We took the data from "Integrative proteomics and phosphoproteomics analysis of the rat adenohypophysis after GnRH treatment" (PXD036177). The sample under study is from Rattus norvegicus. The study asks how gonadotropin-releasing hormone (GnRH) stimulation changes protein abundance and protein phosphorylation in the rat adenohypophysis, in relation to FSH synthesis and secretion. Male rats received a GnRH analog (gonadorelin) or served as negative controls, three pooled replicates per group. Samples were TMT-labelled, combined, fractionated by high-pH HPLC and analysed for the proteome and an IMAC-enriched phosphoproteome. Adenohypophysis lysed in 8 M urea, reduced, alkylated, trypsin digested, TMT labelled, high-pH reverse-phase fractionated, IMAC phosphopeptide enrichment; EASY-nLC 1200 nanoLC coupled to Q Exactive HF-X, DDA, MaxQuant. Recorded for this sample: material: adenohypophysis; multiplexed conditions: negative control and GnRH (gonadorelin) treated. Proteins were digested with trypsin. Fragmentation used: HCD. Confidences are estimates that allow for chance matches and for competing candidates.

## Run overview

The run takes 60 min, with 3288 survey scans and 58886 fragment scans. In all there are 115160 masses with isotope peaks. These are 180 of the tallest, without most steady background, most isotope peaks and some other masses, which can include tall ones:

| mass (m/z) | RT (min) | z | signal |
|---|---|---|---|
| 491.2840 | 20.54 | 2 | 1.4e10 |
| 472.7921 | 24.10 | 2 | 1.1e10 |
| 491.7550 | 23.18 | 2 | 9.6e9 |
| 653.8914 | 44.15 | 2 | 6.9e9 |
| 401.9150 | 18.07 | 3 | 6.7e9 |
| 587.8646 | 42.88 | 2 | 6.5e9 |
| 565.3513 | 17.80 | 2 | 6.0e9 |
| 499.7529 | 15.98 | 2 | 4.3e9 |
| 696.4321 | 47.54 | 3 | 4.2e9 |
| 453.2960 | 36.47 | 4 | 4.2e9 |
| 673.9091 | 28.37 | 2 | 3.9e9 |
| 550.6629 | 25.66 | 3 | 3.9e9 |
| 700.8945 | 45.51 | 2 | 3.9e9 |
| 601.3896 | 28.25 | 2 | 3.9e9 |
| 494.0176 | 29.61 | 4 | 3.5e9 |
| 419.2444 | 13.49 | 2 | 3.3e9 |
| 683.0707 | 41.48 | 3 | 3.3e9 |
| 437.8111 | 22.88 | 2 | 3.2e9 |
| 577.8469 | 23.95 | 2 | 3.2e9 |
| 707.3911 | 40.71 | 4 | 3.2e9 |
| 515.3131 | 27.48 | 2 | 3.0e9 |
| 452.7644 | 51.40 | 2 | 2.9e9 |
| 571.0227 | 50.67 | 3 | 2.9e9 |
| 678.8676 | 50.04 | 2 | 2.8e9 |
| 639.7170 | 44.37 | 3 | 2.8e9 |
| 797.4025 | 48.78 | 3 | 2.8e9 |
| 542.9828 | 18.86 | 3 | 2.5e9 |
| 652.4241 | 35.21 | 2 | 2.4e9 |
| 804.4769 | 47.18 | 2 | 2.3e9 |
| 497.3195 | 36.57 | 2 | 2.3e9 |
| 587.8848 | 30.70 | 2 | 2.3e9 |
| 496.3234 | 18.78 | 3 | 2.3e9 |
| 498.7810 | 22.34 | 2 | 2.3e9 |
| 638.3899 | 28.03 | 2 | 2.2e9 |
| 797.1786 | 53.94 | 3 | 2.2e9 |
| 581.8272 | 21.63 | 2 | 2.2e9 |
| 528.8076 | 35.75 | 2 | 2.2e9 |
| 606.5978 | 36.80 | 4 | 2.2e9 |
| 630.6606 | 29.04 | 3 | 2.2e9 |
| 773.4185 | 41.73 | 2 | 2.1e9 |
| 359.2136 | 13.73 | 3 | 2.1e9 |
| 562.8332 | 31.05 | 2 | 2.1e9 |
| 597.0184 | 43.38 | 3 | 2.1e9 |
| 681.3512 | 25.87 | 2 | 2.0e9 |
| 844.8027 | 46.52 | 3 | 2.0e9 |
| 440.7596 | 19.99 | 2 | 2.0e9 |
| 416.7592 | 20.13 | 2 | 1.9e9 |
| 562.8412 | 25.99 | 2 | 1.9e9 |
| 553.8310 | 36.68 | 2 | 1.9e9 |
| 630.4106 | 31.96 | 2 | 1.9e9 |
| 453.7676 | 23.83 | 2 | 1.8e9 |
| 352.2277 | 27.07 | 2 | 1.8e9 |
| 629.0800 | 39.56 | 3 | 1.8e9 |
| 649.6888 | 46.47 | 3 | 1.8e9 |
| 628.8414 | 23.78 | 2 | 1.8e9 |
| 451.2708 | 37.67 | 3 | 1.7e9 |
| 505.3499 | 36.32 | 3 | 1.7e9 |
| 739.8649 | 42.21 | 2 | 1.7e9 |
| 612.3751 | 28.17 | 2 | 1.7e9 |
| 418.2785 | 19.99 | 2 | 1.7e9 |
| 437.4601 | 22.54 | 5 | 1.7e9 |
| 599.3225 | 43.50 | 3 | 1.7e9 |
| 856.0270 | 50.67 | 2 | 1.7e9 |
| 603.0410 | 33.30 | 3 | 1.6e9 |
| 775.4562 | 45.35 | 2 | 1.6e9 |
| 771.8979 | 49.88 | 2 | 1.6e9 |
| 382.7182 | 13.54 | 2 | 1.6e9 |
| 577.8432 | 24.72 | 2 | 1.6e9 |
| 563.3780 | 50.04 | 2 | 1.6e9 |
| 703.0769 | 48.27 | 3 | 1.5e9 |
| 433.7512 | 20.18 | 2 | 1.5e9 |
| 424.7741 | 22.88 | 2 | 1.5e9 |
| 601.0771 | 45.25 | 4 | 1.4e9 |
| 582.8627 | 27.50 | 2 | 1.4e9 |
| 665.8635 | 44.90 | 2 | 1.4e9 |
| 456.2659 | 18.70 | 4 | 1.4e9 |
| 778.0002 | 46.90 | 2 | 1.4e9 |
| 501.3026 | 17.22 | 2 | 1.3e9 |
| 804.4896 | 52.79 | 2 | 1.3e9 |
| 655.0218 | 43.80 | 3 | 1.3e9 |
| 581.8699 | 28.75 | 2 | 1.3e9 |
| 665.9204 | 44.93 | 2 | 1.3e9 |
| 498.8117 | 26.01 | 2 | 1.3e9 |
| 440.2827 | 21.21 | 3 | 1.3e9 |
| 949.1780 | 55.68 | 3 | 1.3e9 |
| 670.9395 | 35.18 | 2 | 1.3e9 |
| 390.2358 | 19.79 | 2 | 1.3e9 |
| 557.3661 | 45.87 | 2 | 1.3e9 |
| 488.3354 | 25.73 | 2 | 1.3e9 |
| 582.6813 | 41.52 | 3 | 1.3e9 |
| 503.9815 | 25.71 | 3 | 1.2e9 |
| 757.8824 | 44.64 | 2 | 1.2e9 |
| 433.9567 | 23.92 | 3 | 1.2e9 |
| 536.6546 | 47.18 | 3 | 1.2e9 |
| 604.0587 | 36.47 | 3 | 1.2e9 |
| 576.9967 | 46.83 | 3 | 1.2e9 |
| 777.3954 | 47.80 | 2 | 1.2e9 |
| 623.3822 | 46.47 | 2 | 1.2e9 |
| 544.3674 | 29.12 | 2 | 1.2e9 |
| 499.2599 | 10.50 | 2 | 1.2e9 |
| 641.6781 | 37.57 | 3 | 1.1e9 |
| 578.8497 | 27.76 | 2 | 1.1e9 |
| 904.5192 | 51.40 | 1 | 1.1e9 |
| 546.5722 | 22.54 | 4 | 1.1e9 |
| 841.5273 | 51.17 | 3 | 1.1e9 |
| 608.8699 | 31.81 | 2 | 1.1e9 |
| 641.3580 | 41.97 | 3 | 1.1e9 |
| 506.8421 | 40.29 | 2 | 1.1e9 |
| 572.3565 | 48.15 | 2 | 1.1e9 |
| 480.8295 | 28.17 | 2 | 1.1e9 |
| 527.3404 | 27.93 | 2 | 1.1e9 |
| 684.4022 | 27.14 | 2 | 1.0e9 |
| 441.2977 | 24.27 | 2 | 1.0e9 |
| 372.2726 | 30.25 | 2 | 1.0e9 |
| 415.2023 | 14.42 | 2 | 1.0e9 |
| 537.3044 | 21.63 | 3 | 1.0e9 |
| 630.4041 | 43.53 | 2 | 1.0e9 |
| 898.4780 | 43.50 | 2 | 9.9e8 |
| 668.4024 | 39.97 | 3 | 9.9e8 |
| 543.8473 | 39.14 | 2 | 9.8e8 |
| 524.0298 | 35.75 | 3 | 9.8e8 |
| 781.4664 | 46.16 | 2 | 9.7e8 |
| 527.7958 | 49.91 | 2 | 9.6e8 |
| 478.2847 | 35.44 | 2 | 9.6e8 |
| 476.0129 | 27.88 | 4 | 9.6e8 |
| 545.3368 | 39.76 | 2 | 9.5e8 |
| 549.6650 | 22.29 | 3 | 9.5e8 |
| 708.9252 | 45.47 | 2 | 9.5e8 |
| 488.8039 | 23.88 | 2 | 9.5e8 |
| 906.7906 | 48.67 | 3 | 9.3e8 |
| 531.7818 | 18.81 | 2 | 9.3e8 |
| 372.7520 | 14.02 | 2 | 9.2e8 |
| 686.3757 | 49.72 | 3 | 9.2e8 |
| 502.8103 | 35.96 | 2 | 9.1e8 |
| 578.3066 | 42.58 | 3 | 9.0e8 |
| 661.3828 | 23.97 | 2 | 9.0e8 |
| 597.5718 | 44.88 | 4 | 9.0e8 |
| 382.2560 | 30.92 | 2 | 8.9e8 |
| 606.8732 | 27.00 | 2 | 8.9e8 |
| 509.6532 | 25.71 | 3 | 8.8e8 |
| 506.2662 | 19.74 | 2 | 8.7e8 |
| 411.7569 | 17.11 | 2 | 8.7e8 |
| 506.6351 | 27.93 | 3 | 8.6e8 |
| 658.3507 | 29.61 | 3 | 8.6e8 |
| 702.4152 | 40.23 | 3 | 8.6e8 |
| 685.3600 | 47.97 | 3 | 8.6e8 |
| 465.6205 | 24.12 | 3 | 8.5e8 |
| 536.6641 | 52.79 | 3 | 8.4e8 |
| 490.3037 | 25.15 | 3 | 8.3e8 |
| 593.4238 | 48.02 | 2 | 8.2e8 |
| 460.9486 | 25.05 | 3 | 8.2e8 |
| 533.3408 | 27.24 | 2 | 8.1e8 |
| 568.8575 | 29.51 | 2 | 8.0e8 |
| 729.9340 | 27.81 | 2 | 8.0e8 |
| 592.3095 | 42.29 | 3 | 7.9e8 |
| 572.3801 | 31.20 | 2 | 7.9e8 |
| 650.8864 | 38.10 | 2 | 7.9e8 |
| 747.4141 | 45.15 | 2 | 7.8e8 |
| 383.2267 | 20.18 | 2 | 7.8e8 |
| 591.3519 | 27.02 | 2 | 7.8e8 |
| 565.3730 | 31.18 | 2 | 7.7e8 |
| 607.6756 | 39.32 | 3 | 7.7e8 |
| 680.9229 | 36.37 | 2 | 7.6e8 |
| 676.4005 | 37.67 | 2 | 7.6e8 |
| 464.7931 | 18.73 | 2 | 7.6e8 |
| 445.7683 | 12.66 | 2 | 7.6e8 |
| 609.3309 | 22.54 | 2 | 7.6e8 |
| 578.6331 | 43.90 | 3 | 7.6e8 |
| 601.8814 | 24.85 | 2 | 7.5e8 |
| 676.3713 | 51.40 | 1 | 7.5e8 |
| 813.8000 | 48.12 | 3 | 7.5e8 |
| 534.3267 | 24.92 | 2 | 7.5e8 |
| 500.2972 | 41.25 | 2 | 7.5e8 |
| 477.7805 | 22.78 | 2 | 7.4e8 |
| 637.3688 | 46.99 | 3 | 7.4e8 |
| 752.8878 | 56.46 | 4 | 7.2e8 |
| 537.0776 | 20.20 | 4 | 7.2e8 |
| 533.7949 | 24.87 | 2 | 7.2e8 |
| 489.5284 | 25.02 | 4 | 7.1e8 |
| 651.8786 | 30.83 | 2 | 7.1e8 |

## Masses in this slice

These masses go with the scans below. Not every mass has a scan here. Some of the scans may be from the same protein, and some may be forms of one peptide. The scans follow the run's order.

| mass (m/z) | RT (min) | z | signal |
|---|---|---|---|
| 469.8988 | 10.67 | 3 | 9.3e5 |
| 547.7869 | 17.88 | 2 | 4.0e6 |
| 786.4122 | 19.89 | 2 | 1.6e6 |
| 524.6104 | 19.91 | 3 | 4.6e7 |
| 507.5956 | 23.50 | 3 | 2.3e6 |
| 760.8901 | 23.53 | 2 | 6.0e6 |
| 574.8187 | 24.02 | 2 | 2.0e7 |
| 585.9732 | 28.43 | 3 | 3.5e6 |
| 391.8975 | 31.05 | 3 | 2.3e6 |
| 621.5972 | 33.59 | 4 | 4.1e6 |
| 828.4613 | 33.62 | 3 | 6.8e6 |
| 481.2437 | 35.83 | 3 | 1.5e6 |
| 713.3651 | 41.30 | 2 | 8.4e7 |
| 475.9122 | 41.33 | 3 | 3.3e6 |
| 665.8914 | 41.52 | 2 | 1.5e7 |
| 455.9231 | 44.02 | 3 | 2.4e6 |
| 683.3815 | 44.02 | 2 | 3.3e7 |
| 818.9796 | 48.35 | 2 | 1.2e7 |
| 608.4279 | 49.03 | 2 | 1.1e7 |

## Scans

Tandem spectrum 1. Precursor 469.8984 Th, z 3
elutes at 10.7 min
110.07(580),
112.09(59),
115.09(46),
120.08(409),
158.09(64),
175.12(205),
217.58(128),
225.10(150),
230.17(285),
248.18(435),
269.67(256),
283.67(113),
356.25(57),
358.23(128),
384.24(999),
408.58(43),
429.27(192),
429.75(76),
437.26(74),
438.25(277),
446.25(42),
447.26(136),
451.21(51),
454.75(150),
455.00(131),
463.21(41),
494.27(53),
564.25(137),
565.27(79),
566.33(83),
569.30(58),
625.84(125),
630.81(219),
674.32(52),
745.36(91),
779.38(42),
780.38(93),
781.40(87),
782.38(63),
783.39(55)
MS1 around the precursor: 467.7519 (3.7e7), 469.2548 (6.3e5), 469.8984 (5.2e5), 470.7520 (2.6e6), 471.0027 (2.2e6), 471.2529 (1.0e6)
Peptide: FGSRPEAVTQC[Carbamidomethyl]R
Probability correct: 0.99
Fragment ions: 120.08 is immonium F | 630.81 is y11(2+) | 175.12 is y1 | 564.25 is y4 | 745.36 is b7 | 158.09 is y1-NH3 | 112.09 is immonium R-NH3 | 674.32 is b6 | 463.21 is y3

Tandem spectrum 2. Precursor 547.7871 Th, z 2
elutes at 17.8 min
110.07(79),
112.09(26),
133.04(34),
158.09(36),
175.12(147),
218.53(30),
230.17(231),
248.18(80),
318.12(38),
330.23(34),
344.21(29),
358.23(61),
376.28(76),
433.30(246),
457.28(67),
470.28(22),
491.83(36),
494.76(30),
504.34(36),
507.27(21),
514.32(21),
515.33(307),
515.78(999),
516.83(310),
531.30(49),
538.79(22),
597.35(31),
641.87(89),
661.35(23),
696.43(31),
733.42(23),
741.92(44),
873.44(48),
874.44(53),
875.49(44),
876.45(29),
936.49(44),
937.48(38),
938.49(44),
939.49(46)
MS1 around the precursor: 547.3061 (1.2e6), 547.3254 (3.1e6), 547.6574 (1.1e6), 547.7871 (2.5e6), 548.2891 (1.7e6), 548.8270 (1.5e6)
Peptide: [TMT6plex]-NLGM[Oxidation]VC[Carbamidomethyl]R
Probability correct: 0.90
Fragment ions: 515.78 is p-CH4SO(2+) | 230.17 is whole tag | 175.12 is y1 | 318.12 is y2-NH3 | 158.09 is y1-NH3 | 133.04 is immonium C(cam) | 696.43 is b5-CH4SO | 597.35 is b4-CH4SO | 344.21 is b1 | 112.09 is immonium R-NH3 | 661.35 is b4 | 514.32 is b3

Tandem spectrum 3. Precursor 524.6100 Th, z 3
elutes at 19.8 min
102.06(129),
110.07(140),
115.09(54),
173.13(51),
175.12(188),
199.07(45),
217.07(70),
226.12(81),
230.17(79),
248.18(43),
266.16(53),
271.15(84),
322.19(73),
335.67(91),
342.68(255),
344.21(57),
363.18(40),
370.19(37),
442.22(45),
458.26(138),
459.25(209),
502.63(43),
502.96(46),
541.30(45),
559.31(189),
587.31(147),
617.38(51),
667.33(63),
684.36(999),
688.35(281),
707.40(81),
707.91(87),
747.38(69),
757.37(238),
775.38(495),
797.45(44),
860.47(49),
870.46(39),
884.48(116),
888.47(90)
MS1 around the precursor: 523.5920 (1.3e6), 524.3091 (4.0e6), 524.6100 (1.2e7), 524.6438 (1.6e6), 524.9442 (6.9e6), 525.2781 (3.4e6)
Peptide: [TMT6plex]-NNTESLPQHFR
Probability correct: 0.99
Fragment ions: 684.36 is y5 | 775.38 is b5 | 688.35 is b4 | 342.68 is y5(2+) | 757.37 is b5-H2O | 459.25 is y3 | 559.31 is b3 | 175.12 is y1 | 587.31 is y4 | 110.07 is immonium H | 458.26 is b2 | 102.06 is immonium E | 884.48 is y7 | 888.47 is b6 | 226.12 is PQ internal | 230.17 is whole tag | 322.19 is y2 | 667.33 is y5-NH3 | 344.21 is b1 | 860.47 is a6 | 541.30 is b3-H2O | 442.22 is y3-NH3 | 797.45 is y6 | 363.18 is PQH internal | 870.46 is b6-H2O

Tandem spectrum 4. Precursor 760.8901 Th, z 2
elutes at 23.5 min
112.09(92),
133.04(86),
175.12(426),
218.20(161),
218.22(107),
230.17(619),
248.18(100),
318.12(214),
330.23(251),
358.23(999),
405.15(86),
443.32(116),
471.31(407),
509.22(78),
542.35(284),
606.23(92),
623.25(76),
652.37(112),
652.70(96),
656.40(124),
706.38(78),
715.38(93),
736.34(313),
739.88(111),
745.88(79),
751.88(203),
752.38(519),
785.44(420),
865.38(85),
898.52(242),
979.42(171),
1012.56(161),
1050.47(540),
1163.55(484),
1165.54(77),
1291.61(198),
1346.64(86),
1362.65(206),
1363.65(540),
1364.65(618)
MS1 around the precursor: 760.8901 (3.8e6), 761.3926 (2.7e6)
Peptide: [TMT6plex]-QIANELNSSC[Carbamidomethyl]R
Probability correct: 0.99
Fragment ions: 358.23 is b1 | 230.17 is whole tag | 1050.47 is y9 | 752.38 is p-NH3(2+) | 1163.55 is y10 | 175.12 is y1 | 785.44 is b5 | 471.31 is b2 | 736.34 is y6 | 542.35 is b3 | 330.23 is a1 | 898.52 is b6 | 318.12 is y2-NH3 | 751.88 is p-H2O(2+) | 979.42 is y8 | 1012.56 is b7 | 656.40 is b4 | 443.32 is a2 | 606.23 is y5-NH3 | 112.09 is immonium R-NH3 | 133.04 is immonium C(cam) | 405.15 is y3-NH3 | 865.38 is y7 | 509.22 is y4 | 623.25 is y5

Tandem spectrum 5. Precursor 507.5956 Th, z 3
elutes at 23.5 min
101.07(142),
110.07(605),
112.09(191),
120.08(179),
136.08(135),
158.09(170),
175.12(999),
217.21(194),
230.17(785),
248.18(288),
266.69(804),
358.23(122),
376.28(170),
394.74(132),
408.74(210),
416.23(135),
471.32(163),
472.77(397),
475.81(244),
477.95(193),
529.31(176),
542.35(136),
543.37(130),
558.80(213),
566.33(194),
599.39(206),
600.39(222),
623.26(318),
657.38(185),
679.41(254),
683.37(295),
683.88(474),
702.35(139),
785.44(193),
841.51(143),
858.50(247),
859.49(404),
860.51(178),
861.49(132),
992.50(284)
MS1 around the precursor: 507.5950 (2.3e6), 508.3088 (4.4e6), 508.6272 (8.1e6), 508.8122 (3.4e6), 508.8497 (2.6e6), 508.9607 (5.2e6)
Same neutral mass as scan 4, at another charge and at about the same time. Shared peaks include that scan's b1, b2, b3, b5, y1 and y5.
Peptide: [TMT6plex]-QIANELNSSC[Carbamidomethyl]R
Probability correct: 0.99
Fragment ions: 175.12 is y1 | 230.17 is whole tag | 623.26 is y5 | 785.44 is b5 | 112.09 is immonium R-NH3 | 158.09 is y1-NH3 | 471.32 is b2 | 101.07 is immonium Q | 542.35 is b3 | 358.23 is b1

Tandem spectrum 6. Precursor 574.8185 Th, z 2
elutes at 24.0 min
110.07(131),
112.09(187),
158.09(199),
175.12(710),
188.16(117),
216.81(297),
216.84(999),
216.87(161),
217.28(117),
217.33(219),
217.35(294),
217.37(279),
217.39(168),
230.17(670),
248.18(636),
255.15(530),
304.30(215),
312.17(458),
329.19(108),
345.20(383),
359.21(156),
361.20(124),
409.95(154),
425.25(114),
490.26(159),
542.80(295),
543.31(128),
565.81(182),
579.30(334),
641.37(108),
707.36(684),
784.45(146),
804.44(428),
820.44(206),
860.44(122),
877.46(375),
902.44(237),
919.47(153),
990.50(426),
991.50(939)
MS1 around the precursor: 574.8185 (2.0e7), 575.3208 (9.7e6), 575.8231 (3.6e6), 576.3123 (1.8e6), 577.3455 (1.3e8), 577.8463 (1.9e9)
Peptide: [TMT6plex]-DYAQLGPR
Probability correct: 0.99
Fragment ions: 175.12 is y1 | 707.36 is b4 | 230.17 is whole tag | 255.15 is y2-NH3 | 312.17 is y3-NH3 | 804.44 is y7 | 345.20 is b1 | 877.46 is b6 | 579.30 is b3 | 820.44 is b5 | 158.09 is y1-NH3 | 112.09 is immonium R-NH3 | 490.26 is b2-H2O | 860.44 is b6-NH3 | 425.25 is y4-NH3 | 329.19 is y3 | 641.37 is y6

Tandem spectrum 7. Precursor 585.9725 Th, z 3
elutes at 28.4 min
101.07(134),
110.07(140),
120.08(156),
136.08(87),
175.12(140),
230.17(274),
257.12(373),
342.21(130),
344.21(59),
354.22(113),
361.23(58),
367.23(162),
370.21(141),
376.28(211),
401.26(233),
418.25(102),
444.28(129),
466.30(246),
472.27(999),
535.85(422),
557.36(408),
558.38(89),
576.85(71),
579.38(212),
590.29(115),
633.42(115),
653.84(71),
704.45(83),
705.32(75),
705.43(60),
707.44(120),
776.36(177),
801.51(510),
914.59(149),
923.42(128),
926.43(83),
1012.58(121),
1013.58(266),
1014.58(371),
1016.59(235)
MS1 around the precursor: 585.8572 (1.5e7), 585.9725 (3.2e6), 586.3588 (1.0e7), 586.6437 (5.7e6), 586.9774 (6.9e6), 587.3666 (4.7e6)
Peptide: [TMT6plex]-RPPSYPESYFQR
Probability correct: 0.90
Fragment ions: 230.17 is whole tag | 466.30 is b2-NH3 | 120.08 is immonium F | 175.12 is y1 | 101.07 is immonium Q | 136.08 is immonium Y | 926.43 is y7 | 653.84 is b9(2+)
Apparently also in the isolation window: [TMT6plex]-HVLQQFADNDVSR/3 at m/z 586.64, with 579.38 is b3 | 590.29 is y5 | 705.32 is y6 | 707.44 is b4 | 776.36 is y7 | 923.42 is y8

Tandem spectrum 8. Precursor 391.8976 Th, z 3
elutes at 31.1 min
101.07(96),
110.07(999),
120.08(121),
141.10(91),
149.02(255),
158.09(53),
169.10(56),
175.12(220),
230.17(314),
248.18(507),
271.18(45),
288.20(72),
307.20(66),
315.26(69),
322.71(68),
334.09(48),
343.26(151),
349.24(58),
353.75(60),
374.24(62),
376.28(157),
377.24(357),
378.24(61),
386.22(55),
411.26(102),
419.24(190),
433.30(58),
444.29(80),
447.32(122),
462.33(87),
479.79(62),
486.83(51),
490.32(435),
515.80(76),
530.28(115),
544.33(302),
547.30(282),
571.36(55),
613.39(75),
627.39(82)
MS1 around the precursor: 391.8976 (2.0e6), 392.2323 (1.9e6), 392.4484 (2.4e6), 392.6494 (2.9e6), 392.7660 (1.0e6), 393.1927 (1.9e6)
Peptide: [TMT6plex]-FLHQMIR
Probability correct: 0.99
Fragment ions: 110.07 is immonium H | 490.32 is b2 | 377.24 is b1 | 230.17 is whole tag | 547.30 is y4 | 175.12 is y1 | 419.24 is y3 | 120.08 is immonium F | 530.28 is y4-NH3 | 101.07 is immonium Q | 462.33 is a2 | 627.39 is b3 | 288.20 is y2 | 349.24 is a1 | 386.22 is p-NH3(3+) | 158.09 is y1-NH3 | 271.18 is y2-NH3

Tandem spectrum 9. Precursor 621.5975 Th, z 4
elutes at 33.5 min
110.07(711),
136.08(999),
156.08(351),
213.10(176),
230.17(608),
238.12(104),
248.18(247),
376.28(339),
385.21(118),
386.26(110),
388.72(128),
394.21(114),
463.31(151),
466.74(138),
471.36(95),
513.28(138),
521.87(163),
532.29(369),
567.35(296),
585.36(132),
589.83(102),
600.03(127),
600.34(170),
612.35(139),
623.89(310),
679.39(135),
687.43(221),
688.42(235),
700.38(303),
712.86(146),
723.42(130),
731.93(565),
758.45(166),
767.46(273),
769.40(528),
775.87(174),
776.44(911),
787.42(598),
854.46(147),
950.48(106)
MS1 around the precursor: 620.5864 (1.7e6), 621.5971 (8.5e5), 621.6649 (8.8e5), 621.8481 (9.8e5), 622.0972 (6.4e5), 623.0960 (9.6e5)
Peptide: [TMT6plex]-QSSPASYASELK[TMT6plex]PSESK[TMT6plex]
Probability correct: 0.99
Fragment ions: 136.08 is immonium Y | 776.44 is y5 | 230.17 is whole tag | 787.42 is b6 | 731.93 is y9(2+) | 769.40 is b6-H2O | 532.29 is b3 | 376.28 is y1 | 623.89 is y7(2+) | 700.38 is b5 | 567.35 is y6(2+) | 767.46 is y10(2+) | 688.42 is y8(2+) | 687.43 is SELK[TMT6plex] internal | 758.45 is y10-H2O(2+) | 463.31 is y2 | 854.46 is b12(2+) | 679.39 is y4 | 723.42 is y9-NH3(2+) | 388.72 is y5(2+) | 950.48 is b7

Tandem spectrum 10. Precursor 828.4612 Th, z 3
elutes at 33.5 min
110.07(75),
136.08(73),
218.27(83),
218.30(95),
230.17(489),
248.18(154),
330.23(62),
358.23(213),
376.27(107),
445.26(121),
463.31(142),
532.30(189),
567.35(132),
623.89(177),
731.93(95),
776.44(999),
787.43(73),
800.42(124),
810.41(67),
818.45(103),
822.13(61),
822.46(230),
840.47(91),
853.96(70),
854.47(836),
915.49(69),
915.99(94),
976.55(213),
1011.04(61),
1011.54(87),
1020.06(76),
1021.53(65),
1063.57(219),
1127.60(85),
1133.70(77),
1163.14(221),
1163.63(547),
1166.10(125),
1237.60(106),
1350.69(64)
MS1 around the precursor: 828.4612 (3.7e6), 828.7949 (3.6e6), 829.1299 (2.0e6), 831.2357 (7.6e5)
Same neutral mass as scan 9, in a different charge state and at about the same time. Recurring here: that scan's b6, b12(2+), y1, y2, y5, y6(2+), y7(2+) and y9(2+).
Peptide: [TMT6plex]-QSSPASYASELK[TMT6plex]PSESK[TMT6plex]
Probability correct: 0.99
Fragment ions: 776.44 is y5 | 854.47 is b12(2+) | 230.17 is whole tag | 822.46 is p-H2O(3+) | 1063.57 is y16(2+) | 358.23 is b1 | 976.55 is y14(2+) | 532.30 is b3 | 623.89 is y7(2+) | 463.31 is y2 | 567.35 is y6(2+) | 445.26 is b2 | 376.27 is y1 | 1237.60 is b10 | 731.93 is y9(2+) | 840.47 is y11-NH3(2+) | 1011.54 is y15-NH3(2+) | 1133.70 is y6 | 1020.06 is y15(2+) | 136.08 is immonium Y | 787.43 is b6 | 1021.53 is b8 | 1350.69 is b11 | 330.23 is a1 | 1011.04 is b15(2+)

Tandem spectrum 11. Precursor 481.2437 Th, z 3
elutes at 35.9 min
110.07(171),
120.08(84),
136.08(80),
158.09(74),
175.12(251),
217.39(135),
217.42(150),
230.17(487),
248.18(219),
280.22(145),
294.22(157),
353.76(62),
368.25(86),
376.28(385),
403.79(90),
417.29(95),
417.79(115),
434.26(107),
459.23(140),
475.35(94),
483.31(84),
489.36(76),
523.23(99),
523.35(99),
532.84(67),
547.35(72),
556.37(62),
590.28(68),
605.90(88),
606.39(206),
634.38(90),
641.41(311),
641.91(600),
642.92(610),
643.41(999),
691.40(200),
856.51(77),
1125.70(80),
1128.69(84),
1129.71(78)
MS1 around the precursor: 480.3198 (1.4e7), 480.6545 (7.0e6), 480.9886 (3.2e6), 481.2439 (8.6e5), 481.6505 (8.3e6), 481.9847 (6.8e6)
Peptide: [TMT6plex]-GFLSGPMGSGM[Oxidation]R
Probability correct: 0.80
Lower-ranked matches: [TMT6plex]-GFLSGPM[Oxidation]GSGMR (0.05)
The fragments leave the site open.
Fragment ions, taking the likeliest candidate: 230.17 is whole tag | 175.12 is y1 | 606.39 is a4 | 691.40 is b5 | 459.23 is y5-CH4SO | 434.26 is b2 | 523.23 is y5 | 634.38 is b4 | 120.08 is immonium F | 158.09 is y1-NH3 | 547.35 is b3 | 590.28 is y6-CH4SO

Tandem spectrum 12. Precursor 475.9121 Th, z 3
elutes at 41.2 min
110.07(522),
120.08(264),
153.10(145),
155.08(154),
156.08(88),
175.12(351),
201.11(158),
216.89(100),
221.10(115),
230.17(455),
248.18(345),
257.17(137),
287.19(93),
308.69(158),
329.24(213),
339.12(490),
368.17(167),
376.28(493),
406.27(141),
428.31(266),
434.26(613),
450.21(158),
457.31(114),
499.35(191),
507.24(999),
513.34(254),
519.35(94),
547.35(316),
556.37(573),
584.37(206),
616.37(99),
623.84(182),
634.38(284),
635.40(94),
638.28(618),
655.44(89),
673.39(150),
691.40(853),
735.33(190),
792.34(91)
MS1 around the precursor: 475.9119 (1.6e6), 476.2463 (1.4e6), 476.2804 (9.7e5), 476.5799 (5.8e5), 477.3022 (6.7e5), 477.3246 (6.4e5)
Peptide: [TMT6plex]-GFLSGPMGSGMR
Probability correct: 0.99
Fragment ions: 507.24 is y5 | 691.40 is b5 | 638.28 is y6 | 434.26 is b2 | 230.17 is whole tag | 175.12 is y1 | 547.35 is b3 | 634.38 is b4 | 120.08 is immonium F | 735.33 is y7 | 368.17 is y7(2+) | 450.21 is y4 | 155.08 is GP internal | 673.39 is b5-H2O | 406.27 is a2 | 616.37 is b4-H2O | 519.35 is a3 | 287.19 is b1

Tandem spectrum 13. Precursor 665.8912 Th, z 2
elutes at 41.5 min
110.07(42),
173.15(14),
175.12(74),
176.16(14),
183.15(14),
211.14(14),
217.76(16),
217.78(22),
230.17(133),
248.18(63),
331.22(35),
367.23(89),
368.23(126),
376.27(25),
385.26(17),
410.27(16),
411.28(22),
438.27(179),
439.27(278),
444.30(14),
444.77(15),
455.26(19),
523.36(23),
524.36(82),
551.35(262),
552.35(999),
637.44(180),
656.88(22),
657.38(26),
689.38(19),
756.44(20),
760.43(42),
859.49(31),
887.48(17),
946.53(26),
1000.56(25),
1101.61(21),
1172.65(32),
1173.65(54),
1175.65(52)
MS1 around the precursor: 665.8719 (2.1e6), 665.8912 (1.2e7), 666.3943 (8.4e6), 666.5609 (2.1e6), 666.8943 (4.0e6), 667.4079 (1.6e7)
Peptide: [TMT6plex]-TLMNAVSPLR
Probability correct: 0.99
Fragment ions: 230.17 is whole tag | 368.23 is y3-NH3 | 175.12 is y1 | 760.43 is b5 | 331.22 is b1 | 859.49 is b6 | 946.53 is b7 | 657.38 is p-NH3(2+) | 1000.56 is y9 | 656.88 is p-H2O(2+) | 756.44 is y7 | 689.38 is b4 | 455.26 is y4-NH3 | 887.48 is y8 | 385.26 is y3 | 444.30 is b2

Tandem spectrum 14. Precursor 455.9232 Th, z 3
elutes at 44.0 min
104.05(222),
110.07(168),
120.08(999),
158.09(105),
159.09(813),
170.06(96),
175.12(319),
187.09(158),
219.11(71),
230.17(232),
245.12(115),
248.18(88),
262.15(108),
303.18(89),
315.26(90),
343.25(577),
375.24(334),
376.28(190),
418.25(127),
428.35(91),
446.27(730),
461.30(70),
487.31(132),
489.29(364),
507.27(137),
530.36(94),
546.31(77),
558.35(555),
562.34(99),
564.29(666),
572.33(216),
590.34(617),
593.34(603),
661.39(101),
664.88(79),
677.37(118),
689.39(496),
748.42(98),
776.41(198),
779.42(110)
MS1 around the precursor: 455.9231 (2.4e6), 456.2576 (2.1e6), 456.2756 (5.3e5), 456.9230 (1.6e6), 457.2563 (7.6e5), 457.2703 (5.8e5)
Peptide: [TMT6plex]-LGSAMIGGFAGR
Probability correct: 0.99
Fragment ions: 120.08 is immonium F | 564.29 is y6 | 343.25 is b1 | 558.35 is b4 | 689.39 is b5 | 175.12 is y1 | 230.17 is whole tag | 104.05 is immonium M | 507.27 is y5 | 487.31 is b3 | 677.37 is y7 | 158.09 is y1-NH3 | 661.39 is a5 | 315.26 is a1 | 303.18 is y3 | 219.11 is FA internal
Apparently also in the isolation window: [TMT6plex]-TSATWFALSR/3 at m/z 456.92, with 262.15 is y2 | 375.24 is y3 | 418.25 is b2 | 446.27 is y4 | 489.29 is b3 | 590.34 is b4 | 593.34 is y5 | 776.41 is b5 | 779.42 is y6

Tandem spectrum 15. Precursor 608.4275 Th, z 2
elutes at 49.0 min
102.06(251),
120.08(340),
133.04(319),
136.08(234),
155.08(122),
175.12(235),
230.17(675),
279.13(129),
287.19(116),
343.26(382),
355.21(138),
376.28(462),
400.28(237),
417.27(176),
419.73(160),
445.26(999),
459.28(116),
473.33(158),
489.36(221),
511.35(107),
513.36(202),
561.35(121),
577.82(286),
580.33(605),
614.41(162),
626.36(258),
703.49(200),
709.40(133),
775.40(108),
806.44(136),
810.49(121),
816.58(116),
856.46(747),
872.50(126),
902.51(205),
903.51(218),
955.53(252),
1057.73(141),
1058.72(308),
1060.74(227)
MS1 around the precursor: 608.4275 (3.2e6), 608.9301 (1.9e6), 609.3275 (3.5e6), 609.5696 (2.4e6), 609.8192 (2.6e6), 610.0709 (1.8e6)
Peptide: [TMT6plex]-GLLTLLK[TMT6plex]
Probability correct: 0.55
Lower-ranked matches: [TMT6plex]-GLLTILK[TMT6plex] (0.35); [TMT6plex]-IGITILK[TMT6plex] (0.05)
Fragment ions, taking the likeliest candidate: 230.17 is whole tag | 376.28 is y1 | 400.28 is b2 | 489.36 is y2 | 513.36 is b3 | 703.49 is y4 | 614.41 is b4 | 816.58 is y5 | 287.19 is b1

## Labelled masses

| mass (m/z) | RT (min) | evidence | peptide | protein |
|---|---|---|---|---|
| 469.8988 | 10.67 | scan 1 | FGSRPEAVTQC[Carbamidomethyl]R | Lima1 |
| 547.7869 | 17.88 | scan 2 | [TMT6plex]-NLGM[Oxidation]VC[Carbamidomethyl]R | Washc5 |
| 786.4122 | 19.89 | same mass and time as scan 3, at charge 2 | [TMT6plex]-NNTESLPQHFR | Lima1 |
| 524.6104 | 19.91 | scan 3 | [TMT6plex]-NNTESLPQHFR | Lima1 |
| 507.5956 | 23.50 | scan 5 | [TMT6plex]-QIANELNSSC[Carbamidomethyl]R | Washc5 |
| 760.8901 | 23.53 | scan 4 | [TMT6plex]-QIANELNSSC[Carbamidomethyl]R | Washc5 |
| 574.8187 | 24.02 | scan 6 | [TMT6plex]-DYAQLGPR | Washc5 |
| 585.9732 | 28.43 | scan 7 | [TMT6plex]-RPPSYPESYFQR | Washc5 |
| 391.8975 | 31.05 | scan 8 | [TMT6plex]-FLHQMIR | Washc5 |
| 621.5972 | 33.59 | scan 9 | [TMT6plex]-QSSPASYASELK[TMT6plex]PSESK[TMT6plex] | Lima1 |
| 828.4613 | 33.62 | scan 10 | [TMT6plex]-QSSPASYASELK[TMT6plex]PSESK[TMT6plex] | Lima1 |
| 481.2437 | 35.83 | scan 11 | [TMT6plex]-GFLSGPMGSGM[Oxidation]R (site uncertain) | Myef2 |
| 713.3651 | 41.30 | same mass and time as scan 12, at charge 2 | [TMT6plex]-GFLSGPMGSGMR | Myef2 |
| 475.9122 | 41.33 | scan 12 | [TMT6plex]-GFLSGPMGSGMR | Myef2 |
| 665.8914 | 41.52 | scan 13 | [TMT6plex]-TLMNAVSPLR | Washc5 |
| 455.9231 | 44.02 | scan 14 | [TMT6plex]-LGSAMIGGFAGR | Myef2 |
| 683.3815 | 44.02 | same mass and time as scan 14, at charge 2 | [TMT6plex]-LGSAMIGGFAGR | Myef2 |
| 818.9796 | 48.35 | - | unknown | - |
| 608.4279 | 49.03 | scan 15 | [TMT6plex]-GLLTLLK[TMT6plex] (I or L uncertain) | Washc5 |

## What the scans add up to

- Scans 1, 3, 9 and 10: 3 peptides of LIM domain and actin-binding protein 1 (Lima1, F1LR10). These scans cover residues 55-65, 130-141 and 281-297 of its 755 residues.
- Scans 2, 4, 5, 6, 7, 8, 13 and 15: 7 peptides of WASH complex subunit 5 (Washc5, A0A8I6AFP0). These scans cover residues 203-214, 530-536, 663-670, 911-920, 960-970, 1059-1065 and 1079-1085 of its 1161 residues.
- Scans 11, 12 and 14: 2 peptides of Myelin expression factor 2 (Myef2, A0A0G2K402). These scans cover residues 426-437 and 495-506 of its 591 residues.